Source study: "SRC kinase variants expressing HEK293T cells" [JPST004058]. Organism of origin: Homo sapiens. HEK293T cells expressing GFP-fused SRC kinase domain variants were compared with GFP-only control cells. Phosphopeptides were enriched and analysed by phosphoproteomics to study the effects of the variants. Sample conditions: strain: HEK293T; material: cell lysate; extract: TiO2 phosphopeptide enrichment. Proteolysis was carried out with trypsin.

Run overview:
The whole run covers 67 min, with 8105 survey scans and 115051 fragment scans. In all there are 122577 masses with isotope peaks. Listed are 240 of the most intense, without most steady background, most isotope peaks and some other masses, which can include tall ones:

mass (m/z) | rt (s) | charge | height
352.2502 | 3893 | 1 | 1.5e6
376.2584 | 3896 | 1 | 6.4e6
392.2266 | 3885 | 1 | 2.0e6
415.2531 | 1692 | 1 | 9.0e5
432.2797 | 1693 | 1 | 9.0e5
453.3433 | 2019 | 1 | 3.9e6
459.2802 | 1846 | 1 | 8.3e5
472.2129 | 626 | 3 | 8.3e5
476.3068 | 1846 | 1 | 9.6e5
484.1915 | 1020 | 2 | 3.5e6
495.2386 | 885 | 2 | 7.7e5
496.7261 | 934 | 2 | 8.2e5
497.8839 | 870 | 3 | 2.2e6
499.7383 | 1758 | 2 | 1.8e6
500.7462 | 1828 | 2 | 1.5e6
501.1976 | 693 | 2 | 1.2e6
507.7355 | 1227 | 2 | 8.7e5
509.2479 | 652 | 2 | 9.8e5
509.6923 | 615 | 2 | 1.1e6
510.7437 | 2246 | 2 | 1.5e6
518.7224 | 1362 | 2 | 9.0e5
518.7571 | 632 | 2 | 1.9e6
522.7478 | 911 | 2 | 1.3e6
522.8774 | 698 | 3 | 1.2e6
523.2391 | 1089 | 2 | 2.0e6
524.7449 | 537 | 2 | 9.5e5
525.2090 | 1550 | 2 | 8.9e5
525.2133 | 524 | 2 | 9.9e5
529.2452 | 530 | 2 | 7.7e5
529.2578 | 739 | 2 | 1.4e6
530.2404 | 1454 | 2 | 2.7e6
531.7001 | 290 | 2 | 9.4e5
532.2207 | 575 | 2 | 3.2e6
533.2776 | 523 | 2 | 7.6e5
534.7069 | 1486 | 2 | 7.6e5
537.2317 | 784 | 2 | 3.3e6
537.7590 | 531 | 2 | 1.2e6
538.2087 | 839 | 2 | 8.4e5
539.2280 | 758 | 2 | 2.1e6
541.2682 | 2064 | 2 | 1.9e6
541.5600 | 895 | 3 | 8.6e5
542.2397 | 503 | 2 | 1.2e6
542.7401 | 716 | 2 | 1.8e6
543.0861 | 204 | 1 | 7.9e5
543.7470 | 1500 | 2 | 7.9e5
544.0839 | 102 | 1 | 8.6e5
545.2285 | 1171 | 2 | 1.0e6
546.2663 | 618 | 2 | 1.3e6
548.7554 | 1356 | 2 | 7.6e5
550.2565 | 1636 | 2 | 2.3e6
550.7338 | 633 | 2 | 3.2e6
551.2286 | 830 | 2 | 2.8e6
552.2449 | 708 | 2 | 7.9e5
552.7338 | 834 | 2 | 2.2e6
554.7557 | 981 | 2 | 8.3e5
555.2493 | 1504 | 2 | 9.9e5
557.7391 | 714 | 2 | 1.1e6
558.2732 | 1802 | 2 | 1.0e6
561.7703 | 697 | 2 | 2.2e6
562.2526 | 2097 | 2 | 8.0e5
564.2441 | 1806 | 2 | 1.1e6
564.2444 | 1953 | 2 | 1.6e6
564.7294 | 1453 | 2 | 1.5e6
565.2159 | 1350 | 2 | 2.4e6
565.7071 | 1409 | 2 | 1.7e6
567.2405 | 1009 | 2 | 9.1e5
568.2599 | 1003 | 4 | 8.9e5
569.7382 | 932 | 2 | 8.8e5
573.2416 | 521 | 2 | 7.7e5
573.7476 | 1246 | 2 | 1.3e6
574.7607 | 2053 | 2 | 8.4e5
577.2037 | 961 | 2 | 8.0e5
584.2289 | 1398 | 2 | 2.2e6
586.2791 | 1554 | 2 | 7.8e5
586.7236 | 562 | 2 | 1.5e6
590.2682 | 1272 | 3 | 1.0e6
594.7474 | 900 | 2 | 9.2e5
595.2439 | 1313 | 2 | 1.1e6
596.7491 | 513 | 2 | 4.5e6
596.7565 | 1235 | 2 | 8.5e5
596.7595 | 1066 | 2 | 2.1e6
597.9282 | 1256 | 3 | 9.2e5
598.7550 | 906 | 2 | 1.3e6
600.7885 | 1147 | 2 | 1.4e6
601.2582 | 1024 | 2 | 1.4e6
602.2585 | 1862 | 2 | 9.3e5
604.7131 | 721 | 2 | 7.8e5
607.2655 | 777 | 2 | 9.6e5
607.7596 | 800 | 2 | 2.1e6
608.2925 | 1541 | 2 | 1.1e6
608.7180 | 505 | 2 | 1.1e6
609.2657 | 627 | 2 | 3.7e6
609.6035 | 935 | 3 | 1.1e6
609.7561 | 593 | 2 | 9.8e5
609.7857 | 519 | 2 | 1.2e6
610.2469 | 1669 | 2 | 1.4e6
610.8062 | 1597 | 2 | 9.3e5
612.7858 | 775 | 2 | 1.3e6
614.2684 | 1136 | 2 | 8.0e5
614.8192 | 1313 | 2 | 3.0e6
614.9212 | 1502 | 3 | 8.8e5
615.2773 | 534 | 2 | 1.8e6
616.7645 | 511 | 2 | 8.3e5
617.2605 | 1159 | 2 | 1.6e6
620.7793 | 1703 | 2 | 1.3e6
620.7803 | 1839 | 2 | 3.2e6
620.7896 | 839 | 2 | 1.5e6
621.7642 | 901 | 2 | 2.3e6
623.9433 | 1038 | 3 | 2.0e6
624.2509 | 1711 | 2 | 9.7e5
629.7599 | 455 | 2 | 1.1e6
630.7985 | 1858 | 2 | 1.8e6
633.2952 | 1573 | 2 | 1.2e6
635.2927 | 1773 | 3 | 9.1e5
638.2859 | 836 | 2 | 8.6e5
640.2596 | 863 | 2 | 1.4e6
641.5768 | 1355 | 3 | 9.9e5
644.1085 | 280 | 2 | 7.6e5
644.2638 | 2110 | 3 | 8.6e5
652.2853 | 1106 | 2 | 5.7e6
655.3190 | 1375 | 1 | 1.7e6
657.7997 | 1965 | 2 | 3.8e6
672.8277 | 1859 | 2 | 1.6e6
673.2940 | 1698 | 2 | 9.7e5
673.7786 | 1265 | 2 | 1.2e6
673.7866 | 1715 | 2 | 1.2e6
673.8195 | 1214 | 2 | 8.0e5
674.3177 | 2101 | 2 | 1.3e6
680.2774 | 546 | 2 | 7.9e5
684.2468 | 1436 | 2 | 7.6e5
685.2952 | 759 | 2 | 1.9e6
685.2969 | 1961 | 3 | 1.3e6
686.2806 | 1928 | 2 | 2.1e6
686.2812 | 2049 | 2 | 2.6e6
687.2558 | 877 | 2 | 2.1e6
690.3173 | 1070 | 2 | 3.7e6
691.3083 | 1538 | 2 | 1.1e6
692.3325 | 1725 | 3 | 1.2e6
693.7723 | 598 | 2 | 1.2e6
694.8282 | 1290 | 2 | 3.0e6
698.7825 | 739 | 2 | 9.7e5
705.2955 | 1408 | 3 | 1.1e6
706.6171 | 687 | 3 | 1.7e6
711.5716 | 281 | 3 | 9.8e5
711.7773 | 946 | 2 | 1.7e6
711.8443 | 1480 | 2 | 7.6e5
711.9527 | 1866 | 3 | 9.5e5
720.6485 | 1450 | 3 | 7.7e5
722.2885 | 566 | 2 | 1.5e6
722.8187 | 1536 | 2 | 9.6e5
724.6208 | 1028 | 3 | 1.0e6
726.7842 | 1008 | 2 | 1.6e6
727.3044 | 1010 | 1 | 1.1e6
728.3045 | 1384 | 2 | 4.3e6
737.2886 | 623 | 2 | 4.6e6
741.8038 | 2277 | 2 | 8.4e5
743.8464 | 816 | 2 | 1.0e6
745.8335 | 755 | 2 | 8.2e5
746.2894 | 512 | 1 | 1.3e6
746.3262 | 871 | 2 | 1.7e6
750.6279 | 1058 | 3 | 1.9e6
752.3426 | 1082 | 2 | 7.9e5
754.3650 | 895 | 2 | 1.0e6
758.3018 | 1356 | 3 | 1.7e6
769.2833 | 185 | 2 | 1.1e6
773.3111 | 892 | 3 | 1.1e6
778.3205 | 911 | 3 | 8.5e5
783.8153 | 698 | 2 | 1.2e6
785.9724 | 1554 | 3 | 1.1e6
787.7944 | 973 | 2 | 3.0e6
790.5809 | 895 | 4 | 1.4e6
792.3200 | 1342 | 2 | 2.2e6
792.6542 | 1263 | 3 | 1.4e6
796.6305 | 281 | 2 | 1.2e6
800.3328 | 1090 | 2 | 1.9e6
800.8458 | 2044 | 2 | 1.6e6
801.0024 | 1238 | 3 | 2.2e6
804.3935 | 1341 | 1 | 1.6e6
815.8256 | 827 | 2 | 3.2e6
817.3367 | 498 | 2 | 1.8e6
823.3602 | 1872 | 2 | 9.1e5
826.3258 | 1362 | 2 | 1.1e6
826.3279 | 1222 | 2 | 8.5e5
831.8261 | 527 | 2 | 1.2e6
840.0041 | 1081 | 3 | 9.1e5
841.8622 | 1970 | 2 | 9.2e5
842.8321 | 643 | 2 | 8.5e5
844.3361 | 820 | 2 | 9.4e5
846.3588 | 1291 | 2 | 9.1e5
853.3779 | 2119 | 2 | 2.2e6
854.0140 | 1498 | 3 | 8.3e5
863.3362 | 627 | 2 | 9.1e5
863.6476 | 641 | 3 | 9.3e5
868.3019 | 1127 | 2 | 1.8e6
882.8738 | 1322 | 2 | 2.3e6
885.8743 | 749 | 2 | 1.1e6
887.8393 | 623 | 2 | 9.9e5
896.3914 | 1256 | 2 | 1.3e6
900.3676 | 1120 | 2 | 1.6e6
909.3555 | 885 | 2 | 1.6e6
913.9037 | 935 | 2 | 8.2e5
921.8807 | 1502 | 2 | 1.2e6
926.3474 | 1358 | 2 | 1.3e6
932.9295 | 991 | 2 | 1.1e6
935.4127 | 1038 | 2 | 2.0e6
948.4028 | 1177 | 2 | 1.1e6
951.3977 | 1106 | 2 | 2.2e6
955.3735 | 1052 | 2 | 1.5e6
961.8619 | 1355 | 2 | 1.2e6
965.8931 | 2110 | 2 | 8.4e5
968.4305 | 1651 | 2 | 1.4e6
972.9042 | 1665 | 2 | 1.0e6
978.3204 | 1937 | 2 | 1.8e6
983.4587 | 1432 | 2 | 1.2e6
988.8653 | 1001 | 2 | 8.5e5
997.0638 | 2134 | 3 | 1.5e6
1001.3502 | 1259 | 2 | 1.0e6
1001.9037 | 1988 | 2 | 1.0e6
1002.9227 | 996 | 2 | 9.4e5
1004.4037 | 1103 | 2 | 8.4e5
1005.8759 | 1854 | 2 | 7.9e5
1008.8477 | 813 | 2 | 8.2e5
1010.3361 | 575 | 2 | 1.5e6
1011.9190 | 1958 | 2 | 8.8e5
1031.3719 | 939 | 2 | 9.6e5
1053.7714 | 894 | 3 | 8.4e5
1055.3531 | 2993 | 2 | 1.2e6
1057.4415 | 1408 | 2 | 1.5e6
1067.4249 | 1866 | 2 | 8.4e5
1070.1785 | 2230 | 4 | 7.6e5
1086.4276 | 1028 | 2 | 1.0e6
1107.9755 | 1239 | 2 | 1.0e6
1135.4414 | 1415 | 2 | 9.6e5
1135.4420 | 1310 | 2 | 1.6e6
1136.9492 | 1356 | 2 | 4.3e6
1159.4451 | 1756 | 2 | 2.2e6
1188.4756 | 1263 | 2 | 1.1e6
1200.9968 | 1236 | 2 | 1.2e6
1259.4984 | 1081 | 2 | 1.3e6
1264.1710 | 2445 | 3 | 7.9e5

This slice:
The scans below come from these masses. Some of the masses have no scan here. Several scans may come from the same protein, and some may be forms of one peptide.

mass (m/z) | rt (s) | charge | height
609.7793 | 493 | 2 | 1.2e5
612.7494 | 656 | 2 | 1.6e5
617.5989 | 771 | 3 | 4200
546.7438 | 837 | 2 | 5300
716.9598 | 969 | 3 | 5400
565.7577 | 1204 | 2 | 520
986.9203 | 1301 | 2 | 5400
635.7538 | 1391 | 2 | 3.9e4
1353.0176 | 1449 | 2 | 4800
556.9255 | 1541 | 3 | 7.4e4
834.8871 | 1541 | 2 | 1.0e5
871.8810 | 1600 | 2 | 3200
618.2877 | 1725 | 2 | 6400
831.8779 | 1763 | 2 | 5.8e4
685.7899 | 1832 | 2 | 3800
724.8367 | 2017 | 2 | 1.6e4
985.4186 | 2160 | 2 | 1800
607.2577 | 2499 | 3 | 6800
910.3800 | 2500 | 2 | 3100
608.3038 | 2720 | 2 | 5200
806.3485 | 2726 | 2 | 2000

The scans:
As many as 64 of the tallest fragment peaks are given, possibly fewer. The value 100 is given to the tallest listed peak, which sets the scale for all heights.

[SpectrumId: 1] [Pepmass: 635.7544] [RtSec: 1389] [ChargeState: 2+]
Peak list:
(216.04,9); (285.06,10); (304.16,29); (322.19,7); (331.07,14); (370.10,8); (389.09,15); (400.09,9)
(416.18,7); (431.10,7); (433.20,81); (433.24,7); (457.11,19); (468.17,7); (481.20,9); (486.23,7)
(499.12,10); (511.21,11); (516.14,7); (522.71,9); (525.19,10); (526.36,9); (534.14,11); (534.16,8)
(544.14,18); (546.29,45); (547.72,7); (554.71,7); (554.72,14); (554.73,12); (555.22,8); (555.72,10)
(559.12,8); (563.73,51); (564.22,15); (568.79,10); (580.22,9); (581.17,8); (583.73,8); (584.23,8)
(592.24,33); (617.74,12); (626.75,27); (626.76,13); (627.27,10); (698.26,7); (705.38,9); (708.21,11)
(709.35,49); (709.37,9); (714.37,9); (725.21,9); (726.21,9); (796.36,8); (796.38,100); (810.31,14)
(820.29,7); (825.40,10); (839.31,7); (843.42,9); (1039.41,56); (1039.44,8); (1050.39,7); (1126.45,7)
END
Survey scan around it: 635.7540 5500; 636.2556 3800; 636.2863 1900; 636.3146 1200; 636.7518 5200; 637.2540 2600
Ions assigned: 304.16: y2, 433.20: y3, 546.29: y4, 709.35: y5, 796.38: y6, 1039.41: y7, 1126.45: y8, 563.73: y8++, 592.24: y9++, 511.21: y7-H2O++, 554.72: y8-H2O++, 555.22: y8-NH3++, 583.73: y9-NH3++, 457.11: b4-H2O, 544.14: b5-H2O, 820.29: b7-H2O, 626.75: p-H2O++, 331.07: SY[Phospho] internal, 581.17: SY[Phospho]SY internal, 216.04: immonium Y(ph), 555.72: y8-NH3++ iso1, 584.23: y9-NH3++ iso1
Candidate: SGSY[Phospho]SYLEER
Assignment confidence: 99%

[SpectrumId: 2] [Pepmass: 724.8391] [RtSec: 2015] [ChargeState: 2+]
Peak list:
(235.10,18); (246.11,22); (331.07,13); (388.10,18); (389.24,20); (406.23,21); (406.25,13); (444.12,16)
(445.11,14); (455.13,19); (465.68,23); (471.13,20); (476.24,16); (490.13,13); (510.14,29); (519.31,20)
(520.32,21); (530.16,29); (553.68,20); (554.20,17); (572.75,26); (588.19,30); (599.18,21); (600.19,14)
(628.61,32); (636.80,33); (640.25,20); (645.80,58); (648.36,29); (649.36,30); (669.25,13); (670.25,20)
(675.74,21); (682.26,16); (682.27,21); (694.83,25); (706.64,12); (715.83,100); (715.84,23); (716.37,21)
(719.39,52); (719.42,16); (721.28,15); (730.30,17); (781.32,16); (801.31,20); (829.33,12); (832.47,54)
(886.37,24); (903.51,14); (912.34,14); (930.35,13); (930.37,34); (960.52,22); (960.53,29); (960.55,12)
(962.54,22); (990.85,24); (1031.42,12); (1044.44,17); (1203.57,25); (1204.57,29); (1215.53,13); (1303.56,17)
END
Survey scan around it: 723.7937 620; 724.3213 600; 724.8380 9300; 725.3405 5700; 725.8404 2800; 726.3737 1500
Ions assigned: 406.23: y4, 519.31: y5, 648.36: y6, 719.39: y7, 832.47: y8, 903.51: y9, 960.53: y10, 1203.57: y11, 645.80: y12++, 246.11: b3, 801.31: b8, 930.37: b9, 1215.53: b12, 636.80: y12-H2O++, 471.13: b4-H2O, 599.18: b6-H2O, 912.34: b9-H2O, 715.83: p-H2O++, 1204.57: y11 iso1
Candidate: TGSY[Phospho]GALAEITASK
Assignment confidence: 98%

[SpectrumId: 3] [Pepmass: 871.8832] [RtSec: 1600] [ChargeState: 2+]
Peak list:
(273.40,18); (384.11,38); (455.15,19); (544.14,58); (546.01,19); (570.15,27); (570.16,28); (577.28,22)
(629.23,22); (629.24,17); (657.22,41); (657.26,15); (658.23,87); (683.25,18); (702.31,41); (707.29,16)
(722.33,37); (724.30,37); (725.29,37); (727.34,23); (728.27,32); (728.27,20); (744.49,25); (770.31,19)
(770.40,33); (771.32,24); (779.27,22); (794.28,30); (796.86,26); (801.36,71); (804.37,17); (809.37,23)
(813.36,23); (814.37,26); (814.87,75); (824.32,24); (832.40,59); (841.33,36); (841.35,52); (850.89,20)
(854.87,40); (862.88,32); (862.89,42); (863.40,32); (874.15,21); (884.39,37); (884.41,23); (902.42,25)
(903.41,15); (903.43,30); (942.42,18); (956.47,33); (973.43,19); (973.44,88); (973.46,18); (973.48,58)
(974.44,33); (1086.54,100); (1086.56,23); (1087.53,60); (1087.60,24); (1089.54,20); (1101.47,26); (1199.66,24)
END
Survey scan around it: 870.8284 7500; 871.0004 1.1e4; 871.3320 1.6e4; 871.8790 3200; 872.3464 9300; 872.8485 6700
Ions assigned: 801.36: y6, 973.44: y8, 1086.54: y9, 814.37: y13++, 544.14: b4, 657.22: b5, 770.31: b6, 841.35: b7, 884.41: y7-H2O, 824.32: b7-NH3, 629.23: a5, 813.36: a7, 862.88: p-H2O++
Candidate: DGQY[Phospho]ILATGTY[Phospho]KPR
Assignment confidence: 90%

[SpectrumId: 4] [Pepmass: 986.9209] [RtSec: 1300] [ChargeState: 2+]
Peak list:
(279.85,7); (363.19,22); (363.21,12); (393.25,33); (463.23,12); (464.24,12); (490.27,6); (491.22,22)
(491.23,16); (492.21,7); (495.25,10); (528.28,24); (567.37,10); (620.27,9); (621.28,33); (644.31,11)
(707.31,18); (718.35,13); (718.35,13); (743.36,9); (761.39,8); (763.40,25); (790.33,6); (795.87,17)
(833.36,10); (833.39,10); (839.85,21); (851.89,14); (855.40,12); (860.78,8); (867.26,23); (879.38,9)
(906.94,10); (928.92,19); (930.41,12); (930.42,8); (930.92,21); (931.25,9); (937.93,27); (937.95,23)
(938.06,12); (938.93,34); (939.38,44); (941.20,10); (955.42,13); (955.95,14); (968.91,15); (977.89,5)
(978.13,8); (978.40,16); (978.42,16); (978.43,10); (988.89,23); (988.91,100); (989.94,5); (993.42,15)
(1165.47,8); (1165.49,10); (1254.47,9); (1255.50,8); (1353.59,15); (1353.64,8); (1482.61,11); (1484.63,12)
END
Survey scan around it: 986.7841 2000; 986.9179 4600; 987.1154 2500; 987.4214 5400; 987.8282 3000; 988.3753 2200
Ions assigned: 490.27: y4, 718.35: y6, 833.39: y7, 1165.49: y10, 1353.59: y12, 1482.61: y13, 491.22: b4, 620.27: b5, 707.31: b6, 879.38: b8, 993.42: b9, 1255.50: b11, 393.25: b4-H3PO4, 790.33: b7-H2O, 463.23: a4, 937.93: p-H3PO4++, 978.40: p-NH3++
Candidate: S[Phospho]PLIESTANM[Oxidation]DNNQSQK
Assignment confidence: 98%

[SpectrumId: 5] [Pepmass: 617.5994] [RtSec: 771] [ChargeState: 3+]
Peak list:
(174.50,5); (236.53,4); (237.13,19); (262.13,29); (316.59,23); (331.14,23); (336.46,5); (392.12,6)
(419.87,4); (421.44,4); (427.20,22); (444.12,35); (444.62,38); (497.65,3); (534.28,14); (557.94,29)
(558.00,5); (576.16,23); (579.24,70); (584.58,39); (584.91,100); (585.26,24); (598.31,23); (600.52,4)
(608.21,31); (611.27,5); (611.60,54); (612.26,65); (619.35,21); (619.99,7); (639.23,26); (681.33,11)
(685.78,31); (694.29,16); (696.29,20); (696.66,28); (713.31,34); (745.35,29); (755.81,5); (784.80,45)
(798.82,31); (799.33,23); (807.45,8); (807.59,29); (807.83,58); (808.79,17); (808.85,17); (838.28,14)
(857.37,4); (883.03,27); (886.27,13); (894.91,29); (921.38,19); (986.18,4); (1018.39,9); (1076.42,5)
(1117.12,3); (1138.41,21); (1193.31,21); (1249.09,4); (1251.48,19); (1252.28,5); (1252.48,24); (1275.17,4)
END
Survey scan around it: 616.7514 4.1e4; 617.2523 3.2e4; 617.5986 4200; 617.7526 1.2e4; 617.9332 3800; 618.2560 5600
Ions assigned: nothing assigned
Candidate: unidentified

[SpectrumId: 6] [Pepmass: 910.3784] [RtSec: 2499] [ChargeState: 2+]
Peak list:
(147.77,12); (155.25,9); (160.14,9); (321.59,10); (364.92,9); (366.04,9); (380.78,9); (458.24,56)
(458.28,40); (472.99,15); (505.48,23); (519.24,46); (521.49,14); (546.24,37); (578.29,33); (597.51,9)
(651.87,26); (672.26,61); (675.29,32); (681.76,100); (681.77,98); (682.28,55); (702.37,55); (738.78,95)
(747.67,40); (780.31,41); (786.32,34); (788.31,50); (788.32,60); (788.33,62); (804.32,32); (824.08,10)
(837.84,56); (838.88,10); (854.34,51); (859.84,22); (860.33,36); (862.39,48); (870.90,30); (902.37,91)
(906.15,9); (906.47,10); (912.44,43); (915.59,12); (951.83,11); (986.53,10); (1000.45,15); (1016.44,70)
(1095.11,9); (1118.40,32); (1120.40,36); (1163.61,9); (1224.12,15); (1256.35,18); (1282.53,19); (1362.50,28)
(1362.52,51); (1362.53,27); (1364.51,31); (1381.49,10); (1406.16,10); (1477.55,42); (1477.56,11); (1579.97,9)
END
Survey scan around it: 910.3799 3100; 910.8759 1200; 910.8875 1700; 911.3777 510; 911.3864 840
Ions assigned: 546.24: y3, 675.29: y4, 804.32: y5, 1118.40: y7, 1362.52: y9, 681.76: y9++, 738.78: y10++, 788.32: y11++, 458.24: b4, 702.37: b6, 1016.44: b8, 786.32: y5-H2O
Candidate: LMVNPFAY[Phospho]EEY[Phospho]RK
Assignment confidence: 99%

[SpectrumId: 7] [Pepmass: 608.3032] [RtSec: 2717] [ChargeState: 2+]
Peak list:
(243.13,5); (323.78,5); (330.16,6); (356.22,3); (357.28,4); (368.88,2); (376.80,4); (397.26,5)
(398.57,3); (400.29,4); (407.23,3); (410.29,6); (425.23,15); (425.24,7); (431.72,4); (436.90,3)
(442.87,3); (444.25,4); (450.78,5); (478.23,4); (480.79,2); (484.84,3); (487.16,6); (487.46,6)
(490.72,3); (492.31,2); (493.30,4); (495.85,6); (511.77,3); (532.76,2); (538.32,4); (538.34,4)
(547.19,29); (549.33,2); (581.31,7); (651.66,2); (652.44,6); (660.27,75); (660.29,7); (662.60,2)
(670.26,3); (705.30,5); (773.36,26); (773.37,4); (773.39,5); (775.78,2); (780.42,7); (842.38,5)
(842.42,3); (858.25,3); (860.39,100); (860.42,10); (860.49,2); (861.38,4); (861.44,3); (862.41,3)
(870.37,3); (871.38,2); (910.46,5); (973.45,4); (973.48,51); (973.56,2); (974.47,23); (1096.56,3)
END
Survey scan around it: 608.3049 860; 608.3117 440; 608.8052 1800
Ions assigned: 547.19: y3, 660.27: y4, 773.36: y5, 860.39: y6, 973.48: y7, 356.22: b3, 842.38: y6-H2O, 478.23: y7-H2O++, 425.24: b4-H2O, 538.32: b5-H2O
Candidate: ELLSLIY[Phospho]ER
Assignment confidence: 99%

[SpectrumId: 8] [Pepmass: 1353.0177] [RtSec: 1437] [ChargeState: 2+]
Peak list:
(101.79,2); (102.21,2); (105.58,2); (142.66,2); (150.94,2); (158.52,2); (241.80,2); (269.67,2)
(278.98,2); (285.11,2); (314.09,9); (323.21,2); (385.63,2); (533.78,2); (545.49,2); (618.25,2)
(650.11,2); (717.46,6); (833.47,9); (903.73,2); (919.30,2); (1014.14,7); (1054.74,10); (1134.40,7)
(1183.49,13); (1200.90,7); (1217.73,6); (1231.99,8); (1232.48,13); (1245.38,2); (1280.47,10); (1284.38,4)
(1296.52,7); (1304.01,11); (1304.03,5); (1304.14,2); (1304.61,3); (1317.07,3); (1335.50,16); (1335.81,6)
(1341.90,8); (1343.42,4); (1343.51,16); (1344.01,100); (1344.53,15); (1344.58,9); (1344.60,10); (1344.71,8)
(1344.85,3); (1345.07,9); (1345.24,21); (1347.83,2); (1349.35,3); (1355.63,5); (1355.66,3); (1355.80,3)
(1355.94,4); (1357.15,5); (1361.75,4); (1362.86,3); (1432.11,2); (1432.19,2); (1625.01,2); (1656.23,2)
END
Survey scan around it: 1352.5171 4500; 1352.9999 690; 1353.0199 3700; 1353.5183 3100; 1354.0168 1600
Ions assigned: nothing assigned
Candidate: unknown

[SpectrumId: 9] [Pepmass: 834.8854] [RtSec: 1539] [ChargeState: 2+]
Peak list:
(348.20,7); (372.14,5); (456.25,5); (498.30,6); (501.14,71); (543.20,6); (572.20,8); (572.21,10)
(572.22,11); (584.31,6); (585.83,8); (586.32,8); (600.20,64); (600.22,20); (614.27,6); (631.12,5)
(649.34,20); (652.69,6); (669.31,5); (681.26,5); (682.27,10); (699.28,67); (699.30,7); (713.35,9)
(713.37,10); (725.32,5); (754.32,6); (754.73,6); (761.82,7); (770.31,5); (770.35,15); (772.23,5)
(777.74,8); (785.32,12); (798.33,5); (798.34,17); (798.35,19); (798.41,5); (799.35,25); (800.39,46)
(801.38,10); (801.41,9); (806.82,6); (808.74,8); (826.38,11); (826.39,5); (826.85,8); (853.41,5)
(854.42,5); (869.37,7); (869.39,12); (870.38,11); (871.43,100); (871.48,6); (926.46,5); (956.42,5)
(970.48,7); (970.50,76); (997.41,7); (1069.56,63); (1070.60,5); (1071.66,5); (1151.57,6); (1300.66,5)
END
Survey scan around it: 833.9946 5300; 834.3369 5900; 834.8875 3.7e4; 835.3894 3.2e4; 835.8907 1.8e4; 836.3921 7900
Ions assigned: 584.31: y5, 713.35: y6, 800.39: y7, 871.43: y8, 970.50: y9, 1069.56: y10, 649.34: y12++, 501.14: b4, 600.20: b5, 699.28: b6, 798.34: b7, 869.37: b8, 956.42: b9, 761.82: b14++, 853.41: y8-H2O, 681.26: b6-H2O, 572.21: a5, 770.35: a7, 826.38: p-NH3++, 854.42: y8-H2O iso1
Candidate: GY[Phospho]AEVVVASENSVHK
Assignment confidence: 98%

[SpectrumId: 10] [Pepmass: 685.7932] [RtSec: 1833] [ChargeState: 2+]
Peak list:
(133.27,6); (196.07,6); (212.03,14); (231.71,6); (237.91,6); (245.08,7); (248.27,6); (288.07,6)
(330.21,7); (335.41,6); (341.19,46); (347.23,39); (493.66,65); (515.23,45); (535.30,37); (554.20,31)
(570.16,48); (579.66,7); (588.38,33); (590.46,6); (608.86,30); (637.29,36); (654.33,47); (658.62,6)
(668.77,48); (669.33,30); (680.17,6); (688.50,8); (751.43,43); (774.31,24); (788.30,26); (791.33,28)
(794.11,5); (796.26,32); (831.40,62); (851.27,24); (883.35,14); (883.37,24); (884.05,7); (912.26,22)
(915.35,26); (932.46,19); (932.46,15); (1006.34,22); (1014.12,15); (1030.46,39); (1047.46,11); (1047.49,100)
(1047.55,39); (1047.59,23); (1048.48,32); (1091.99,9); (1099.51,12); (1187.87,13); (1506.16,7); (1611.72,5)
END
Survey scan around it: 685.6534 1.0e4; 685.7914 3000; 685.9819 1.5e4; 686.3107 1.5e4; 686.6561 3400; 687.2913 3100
Ions assigned: 347.23: y3, 588.38: y5, 831.40: y6, 932.46: y7, 1047.46: y8, 330.21: y3-NH3, 1030.46: y8-NH3, 515.23: y8-H2O++, 1006.34: b7-H2O
Candidate: C[Carbamidomethyl]YDTY[Phospho]QLSLK
Assignment confidence: 99%

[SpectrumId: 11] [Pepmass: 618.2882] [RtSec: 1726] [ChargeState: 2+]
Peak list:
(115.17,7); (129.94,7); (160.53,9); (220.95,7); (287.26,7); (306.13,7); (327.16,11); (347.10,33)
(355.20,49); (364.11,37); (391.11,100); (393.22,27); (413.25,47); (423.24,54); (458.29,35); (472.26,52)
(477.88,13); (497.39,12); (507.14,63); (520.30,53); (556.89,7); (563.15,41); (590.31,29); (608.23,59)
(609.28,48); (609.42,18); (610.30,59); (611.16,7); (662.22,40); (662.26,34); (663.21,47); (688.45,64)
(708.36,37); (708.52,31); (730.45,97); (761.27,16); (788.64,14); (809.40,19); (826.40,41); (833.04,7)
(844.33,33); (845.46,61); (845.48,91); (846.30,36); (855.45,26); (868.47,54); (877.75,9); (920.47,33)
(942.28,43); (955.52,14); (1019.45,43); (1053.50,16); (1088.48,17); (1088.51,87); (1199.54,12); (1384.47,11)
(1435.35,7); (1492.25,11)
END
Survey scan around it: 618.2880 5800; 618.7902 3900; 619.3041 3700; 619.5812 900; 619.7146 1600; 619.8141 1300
Ions assigned: 730.45: y7, 845.48: y8, 423.24: y8++, 1088.51: y9, 391.11: b2, 563.15: b4, 662.22: b5, 609.28: p-H2O++
Candidate: FY[Phospho]DGVVQTVK
Assignment confidence: 98%

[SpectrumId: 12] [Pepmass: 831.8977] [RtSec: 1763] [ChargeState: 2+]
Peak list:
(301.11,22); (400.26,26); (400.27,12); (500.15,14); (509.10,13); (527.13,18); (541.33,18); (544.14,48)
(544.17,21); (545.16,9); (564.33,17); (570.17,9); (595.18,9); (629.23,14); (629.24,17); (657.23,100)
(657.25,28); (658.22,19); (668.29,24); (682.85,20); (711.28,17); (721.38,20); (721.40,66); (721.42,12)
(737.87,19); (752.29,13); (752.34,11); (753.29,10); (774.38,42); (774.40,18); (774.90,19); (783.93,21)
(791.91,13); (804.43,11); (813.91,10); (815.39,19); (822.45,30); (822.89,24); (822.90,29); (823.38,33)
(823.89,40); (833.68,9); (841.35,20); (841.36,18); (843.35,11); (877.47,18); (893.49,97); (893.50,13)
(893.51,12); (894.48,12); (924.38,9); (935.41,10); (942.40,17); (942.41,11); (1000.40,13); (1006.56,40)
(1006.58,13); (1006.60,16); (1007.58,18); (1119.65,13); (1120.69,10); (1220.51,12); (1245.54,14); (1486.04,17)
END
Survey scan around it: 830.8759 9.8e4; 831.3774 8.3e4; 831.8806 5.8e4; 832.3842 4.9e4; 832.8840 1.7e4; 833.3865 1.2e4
Against scan 3, the neutral mass is about 79.97 Da lighter. Shared peaks include that scan's b4, b5 and b7. Moved by the same mass, divided by the ion's charge: that scan's y6 to 721.40, y8 to 893.49, y9 to 1006.56, y13++ to 774.38.
Ions assigned: 400.27: y3, 721.40: y6, 822.45: y7, 893.49: y8, 1006.56: y9, 1119.65: y10, 774.38: y13++, 301.11: b3, 544.14: b4, 657.23: b5, 841.35: b7, 942.40: b8, 804.43: y7-H2O, 752.29: b6-H2O, 753.29: b6-NH3, 924.38: b8-H2O, 1245.54: b11-H2O, 629.23: a5, 822.90: p-H2O++, 823.38: p-NH3++
Candidate: DGQY[Phospho]ILATGTYKPR
Assignment confidence: 99%

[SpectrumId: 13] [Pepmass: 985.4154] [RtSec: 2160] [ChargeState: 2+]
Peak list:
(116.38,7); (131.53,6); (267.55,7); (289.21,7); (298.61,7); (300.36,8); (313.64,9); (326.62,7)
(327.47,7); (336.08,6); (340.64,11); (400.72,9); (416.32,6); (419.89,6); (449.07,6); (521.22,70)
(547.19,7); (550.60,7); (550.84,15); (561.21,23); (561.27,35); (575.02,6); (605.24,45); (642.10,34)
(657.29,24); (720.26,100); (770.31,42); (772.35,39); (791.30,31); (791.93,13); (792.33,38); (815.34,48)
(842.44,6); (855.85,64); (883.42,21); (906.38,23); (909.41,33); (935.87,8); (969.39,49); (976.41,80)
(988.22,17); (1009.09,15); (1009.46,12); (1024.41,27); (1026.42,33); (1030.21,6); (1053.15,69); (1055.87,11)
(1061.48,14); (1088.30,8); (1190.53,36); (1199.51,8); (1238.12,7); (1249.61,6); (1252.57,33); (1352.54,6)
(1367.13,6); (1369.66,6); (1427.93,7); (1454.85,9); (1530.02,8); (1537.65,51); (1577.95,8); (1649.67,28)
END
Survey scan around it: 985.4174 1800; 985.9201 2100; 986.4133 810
Ions assigned: 605.24: y4, 720.26: y5, 1537.65: y12, 561.27: b5, 1024.41: b9, 815.34: y6-H2O, 791.30: b7-NH3, 976.41: p-H2O++
Candidate: FIGDQSC[Carbamidomethyl]TDILDTY[Phospho]NK
Assignment confidence: 90%

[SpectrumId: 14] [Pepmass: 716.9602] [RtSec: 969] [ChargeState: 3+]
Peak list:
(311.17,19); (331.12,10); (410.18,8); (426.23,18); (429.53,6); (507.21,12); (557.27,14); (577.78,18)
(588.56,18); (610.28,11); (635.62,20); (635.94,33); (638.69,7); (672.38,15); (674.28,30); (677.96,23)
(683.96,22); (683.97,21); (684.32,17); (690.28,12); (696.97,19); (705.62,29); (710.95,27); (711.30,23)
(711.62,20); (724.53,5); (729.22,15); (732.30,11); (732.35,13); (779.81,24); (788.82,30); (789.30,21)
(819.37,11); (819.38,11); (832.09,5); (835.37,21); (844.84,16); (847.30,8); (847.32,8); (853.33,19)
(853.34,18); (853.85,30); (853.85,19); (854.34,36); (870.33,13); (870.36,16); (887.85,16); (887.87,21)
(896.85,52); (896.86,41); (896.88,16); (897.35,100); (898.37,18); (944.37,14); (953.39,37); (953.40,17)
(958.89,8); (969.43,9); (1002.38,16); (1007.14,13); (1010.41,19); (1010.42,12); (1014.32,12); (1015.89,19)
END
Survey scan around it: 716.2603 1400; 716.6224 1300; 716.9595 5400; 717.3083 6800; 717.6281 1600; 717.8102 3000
Ions assigned: 732.35: y7, 819.38: y8, 674.28: y11++, 788.82: y13++, 853.34: y14++, 896.86: y15++, 953.40: y16++, 635.94: y16+++, 1010.42: y17++, 944.37: b16++, 779.81: y13-H2O++, 844.84: y14-NH3++, 887.85: y15-H2O++, 710.95: p-H2O+++, 711.30: p-NH3+++, 331.12: SEN internal, 853.85: y14++ iso1
Candidate: ENISENDREY[Phospho]SGDAQVDK
Assignment confidence: 99%

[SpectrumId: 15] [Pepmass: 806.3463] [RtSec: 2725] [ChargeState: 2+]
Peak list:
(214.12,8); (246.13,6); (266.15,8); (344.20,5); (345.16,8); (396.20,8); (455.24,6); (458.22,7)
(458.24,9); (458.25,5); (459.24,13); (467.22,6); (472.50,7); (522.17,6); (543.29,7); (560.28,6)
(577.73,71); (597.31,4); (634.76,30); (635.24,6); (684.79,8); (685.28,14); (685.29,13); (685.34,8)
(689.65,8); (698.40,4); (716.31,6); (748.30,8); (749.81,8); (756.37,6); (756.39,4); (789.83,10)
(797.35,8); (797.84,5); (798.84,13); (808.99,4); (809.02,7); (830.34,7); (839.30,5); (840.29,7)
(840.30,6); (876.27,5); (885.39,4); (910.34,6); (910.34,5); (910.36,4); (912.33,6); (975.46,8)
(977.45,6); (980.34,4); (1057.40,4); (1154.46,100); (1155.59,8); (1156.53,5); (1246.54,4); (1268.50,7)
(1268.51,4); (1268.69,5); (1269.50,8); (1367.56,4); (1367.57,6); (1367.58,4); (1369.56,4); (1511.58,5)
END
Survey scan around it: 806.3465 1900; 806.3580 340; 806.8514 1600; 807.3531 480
Against scan 6, the neutral mass is about 208.06 Da lighter. Recurring here: scan 6's b4. Shifted by that mass, divided by the ion's charge: that scan's y4 to 467.22 (y3 here), y7 to 910.34 (y6 here), y9 to 1154.46 (y8 here), y9++ to 577.73 (y8++ here), y10++ to 634.76 (y9++ here).
Ions assigned: 467.22: y3, 839.30: y5, 910.34: y6, 1057.40: y7, 1154.46: y8, 577.73: y8++, 1268.50: y9, 634.76: y9++, 1367.57: y10, 749.81: y11++, 344.20: b3, 458.25: b4, 685.34: b6-NH3, 756.37: b7-NH3, 797.35: p-H2O++, 797.84: p-NH3++, 214.12: VN internal, 345.16: MVN internal, 458.24: VNPF internal, 1269.50: y9 iso1
Candidate: LMVNPFAY[Phospho]EEYR
Assignment confidence: 85%
Alternative assignments: LMVNPFAYEEY[Phospho]R (10%)

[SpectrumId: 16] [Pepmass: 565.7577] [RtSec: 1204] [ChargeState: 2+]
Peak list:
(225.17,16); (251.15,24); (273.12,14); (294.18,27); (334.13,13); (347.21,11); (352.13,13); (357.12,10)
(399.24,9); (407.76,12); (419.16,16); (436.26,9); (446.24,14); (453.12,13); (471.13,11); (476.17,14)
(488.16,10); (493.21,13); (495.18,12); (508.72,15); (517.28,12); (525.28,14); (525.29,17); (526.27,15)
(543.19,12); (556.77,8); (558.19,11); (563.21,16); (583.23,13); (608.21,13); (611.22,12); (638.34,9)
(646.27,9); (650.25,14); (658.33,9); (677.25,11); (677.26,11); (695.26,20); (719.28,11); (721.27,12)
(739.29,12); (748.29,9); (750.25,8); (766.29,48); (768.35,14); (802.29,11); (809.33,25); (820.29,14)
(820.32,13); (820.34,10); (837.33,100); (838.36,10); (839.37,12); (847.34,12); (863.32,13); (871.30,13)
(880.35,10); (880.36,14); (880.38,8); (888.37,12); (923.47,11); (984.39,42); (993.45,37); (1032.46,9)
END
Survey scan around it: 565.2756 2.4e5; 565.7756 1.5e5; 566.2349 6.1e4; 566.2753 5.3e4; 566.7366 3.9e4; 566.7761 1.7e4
Ions assigned: 294.18: y2, 436.26: y4, 880.36: y7, 993.45: y8, 251.15: b2, 608.21: b4, 695.26: b5, 766.29: b6, 837.33: b7, 419.16: b7++, 984.39: b8, 863.32: y7-NH3, 476.17: b3-H2O, 677.25: b5-H2O, 748.29: b6-H2O, 820.29: b7-NH3, 809.33: a7, 558.19: LY[Phospho]NS internal
Candidate: HLY[Phospho]NSAAFK
Assignment confidence: 99%

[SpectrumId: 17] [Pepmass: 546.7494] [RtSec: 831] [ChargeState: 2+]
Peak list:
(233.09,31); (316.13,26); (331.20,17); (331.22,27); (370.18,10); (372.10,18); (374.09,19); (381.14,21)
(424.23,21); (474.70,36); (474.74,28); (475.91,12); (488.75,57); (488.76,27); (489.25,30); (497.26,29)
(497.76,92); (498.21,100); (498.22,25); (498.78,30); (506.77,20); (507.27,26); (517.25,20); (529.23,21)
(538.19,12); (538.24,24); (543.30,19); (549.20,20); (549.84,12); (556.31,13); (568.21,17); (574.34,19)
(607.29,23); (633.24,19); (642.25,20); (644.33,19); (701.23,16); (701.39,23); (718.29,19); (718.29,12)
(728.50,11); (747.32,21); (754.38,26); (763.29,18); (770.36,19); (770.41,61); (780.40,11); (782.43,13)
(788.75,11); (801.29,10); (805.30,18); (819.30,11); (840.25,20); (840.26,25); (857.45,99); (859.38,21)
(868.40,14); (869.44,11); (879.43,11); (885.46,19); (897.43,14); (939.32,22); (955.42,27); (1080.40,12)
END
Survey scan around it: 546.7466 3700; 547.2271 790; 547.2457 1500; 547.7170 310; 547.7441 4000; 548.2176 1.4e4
Ions assigned: 331.20: y3, 701.39: y6, 868.40: y7, 955.42: y8, 633.24: b5, 819.30: b7, 556.31: y5-NH3, 770.41: y7-H3PO4, 857.45: y8-H3PO4, 374.09: b3-H2O, 801.29: b7-H2O, 497.76: p-H3PO4++, 538.19: S[Phospho]QIE internal
Candidate: HSS[Phospho]QIEGVR
Assignment confidence: 98%

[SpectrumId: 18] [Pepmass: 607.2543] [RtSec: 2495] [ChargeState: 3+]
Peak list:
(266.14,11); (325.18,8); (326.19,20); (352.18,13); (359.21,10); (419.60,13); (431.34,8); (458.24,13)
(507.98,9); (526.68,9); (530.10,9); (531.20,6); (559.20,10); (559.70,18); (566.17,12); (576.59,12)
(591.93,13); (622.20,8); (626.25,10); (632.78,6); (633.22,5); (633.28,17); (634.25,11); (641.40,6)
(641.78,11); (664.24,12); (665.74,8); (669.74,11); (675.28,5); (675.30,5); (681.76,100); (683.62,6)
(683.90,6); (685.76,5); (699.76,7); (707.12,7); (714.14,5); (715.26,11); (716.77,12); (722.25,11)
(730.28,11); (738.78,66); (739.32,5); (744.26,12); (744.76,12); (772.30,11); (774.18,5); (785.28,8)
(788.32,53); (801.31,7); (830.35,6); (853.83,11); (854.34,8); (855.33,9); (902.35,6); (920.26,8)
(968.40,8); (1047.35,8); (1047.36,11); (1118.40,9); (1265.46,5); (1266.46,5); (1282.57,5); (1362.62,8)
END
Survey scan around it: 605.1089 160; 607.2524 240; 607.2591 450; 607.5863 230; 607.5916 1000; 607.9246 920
The same neutral mass as scan 6, in a different charge state and at about the same time. The peaks in common include scan 6's y4, y7, y9++, y10++ and y11++.
Ions assigned: 675.28: y4, 1047.36: y6, 1118.40: y7, 559.70: y7++, 1265.46: y8, 681.76: y9++, 738.78: y10++, 788.32: y11++, 326.19: b3-H2O, 1266.46: y8 iso1
Candidate: LMVNPFAY[Phospho]EEY[Phospho]RK
Assignment confidence: 99%

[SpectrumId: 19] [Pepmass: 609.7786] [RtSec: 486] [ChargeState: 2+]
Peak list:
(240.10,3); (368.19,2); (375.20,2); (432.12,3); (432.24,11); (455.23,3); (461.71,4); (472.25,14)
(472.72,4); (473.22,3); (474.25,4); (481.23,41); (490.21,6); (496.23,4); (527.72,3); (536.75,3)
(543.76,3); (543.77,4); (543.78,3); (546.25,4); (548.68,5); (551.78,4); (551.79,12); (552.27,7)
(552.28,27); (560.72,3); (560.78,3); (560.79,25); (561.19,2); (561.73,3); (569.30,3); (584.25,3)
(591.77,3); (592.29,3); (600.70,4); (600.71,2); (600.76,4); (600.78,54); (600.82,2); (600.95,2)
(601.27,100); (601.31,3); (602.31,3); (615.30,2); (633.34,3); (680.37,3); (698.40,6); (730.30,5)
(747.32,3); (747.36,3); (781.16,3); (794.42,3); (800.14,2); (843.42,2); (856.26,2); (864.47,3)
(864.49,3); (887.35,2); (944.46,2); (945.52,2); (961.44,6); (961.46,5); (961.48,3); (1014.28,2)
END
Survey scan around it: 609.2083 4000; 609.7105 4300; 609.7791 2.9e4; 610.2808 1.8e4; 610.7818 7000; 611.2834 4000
Ions assigned: 375.20: y3, 472.25: y4, 961.46: y8, 481.23: y8++, 747.32: b6, 455.23: y4-NH3, 680.37: y6-NH3, 432.24: y8-H3PO4++, 472.72: y8-NH3++, 536.75: y9-H2O++, 240.10: b2-H2O, 527.72: b9-H2O++, 560.79: p-H3PO4++, 600.78: p-H2O++, 601.27: p-NH3++, 490.21: PS[Phospho]PK internal
Candidate: QEPS[Phospho]PKPNNK
Assignment confidence: 85%

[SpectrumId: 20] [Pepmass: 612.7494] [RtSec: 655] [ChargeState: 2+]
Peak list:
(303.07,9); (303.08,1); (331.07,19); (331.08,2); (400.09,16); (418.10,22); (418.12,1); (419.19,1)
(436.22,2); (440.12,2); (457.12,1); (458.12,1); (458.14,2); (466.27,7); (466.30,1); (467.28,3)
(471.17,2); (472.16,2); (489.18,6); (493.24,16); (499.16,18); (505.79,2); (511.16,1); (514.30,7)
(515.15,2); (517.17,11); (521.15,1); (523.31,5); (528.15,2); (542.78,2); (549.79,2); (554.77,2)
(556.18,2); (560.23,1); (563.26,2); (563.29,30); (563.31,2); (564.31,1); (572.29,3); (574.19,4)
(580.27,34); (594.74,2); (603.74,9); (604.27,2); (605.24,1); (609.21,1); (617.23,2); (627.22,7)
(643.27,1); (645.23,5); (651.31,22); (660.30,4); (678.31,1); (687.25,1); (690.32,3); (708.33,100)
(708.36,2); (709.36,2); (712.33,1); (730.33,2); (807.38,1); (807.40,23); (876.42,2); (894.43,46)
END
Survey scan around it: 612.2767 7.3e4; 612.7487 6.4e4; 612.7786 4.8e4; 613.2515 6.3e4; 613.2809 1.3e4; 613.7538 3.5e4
Ions assigned: 436.22: y4, 493.24: y5, 580.27: y6, 651.31: y7, 708.33: y8, 807.40: y9, 894.43: y10, 331.07: b2, 418.10: b3, 517.17: b4, 574.19: b5, 645.23: b6, 419.19: y4-NH3, 690.32: y8-H2O, 876.42: y10-H2O, 560.23: y11-H2O++, 400.09: b3-H2O, 499.16: b4-H2O, 556.18: b5-H2O, 627.22: b6-H2O, 303.07: a2, 489.18: a4, 617.23: a6, 603.74: p-H2O++
Candidate: SY[Phospho]SVGASGSSSR
Assignment confidence: 99%

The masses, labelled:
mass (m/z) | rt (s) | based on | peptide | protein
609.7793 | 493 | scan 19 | QEPS[Phospho]PKPNNK | CPSF7
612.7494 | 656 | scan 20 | SY[Phospho]SVGASGSSSR | CPSF7
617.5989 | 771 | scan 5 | unlabelled | -
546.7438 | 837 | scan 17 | HSS[Phospho]QIEGVR | BRWD3
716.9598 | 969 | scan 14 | ENISENDREY[Phospho]SGDAQVDK | PHF20
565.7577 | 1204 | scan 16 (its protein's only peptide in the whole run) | HLY[Phospho]NSAAFK | IFRD1 (rests on one peptide)
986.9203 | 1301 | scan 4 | S[Phospho]PLIESTANM[Oxidation]DNNQSQK | PPP1R12A
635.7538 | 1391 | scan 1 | SGSY[Phospho]SYLEER | PPP1R12A
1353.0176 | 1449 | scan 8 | unlabelled | -
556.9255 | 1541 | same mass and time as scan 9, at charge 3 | GY[Phospho]AEVVVASENSVHK | CPSF7
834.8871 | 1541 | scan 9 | GY[Phospho]AEVVVASENSVHK | CPSF7
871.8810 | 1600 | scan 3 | DGQY[Phospho]ILATGTY[Phospho]KPR | NOL10
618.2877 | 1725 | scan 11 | FY[Phospho]DGVVQTVK | PHF20
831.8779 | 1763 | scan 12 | DGQY[Phospho]ILATGTYKPR | NOL10
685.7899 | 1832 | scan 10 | C[Carbamidomethyl]YDTY[Phospho]QLSLK | NOL10
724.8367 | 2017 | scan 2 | TGSY[Phospho]GALAEITASK | PPP1R12A
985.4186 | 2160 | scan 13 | FIGDQSC[Carbamidomethyl]TDILDTY[Phospho]NK | BRWD3
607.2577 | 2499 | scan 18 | LMVNPFAY[Phospho]EEY[Phospho]RK | NOL10
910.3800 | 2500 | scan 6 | LMVNPFAY[Phospho]EEY[Phospho]RK | NOL10
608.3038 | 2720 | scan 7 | ELLSLIY[Phospho]ER | BRWD3
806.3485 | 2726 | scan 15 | LMVNPFAY[Phospho]EEYR (site uncertain) | NOL10

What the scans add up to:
- Scans 1, 2 and 4: 3 peptides of Protein phosphatase 1 regulatory subunit 12A (PPP1R12A, O14974). These scans cover residues 299-315, 443-456 and 908-917 of its 1030 residues.
- Scans 3, 6, 10, 12, 15 and 18: 4 peptides of Nucleolar protein 10 (NOL10, Q9BSC4). These scans cover residues 63-76, 79-88 and 414-426 of its 688 residues.
- Scans 7, 13 and 17: 3 peptides of Bromodomain and WD repeat-containing protein 3 (BRWD3, Q6RI45). These scans cover residues 701-709, 1241-1256 and 1311-1319 of its 1802 residues.
- Scans 9, 19 and 20: 3 peptides of Cleavage and polyadenylation specificity factor subunit 7 (CPSF7, Q8N684). These scans cover residues 57-66, 126-140 and 407-418 of its 471 residues.
- Scans 11 and 14: 2 peptides of PHD finger protein 20 (PHF20, Q9BVI0). These scans cover residues 120-129 and 222-239 of its 1012 residues.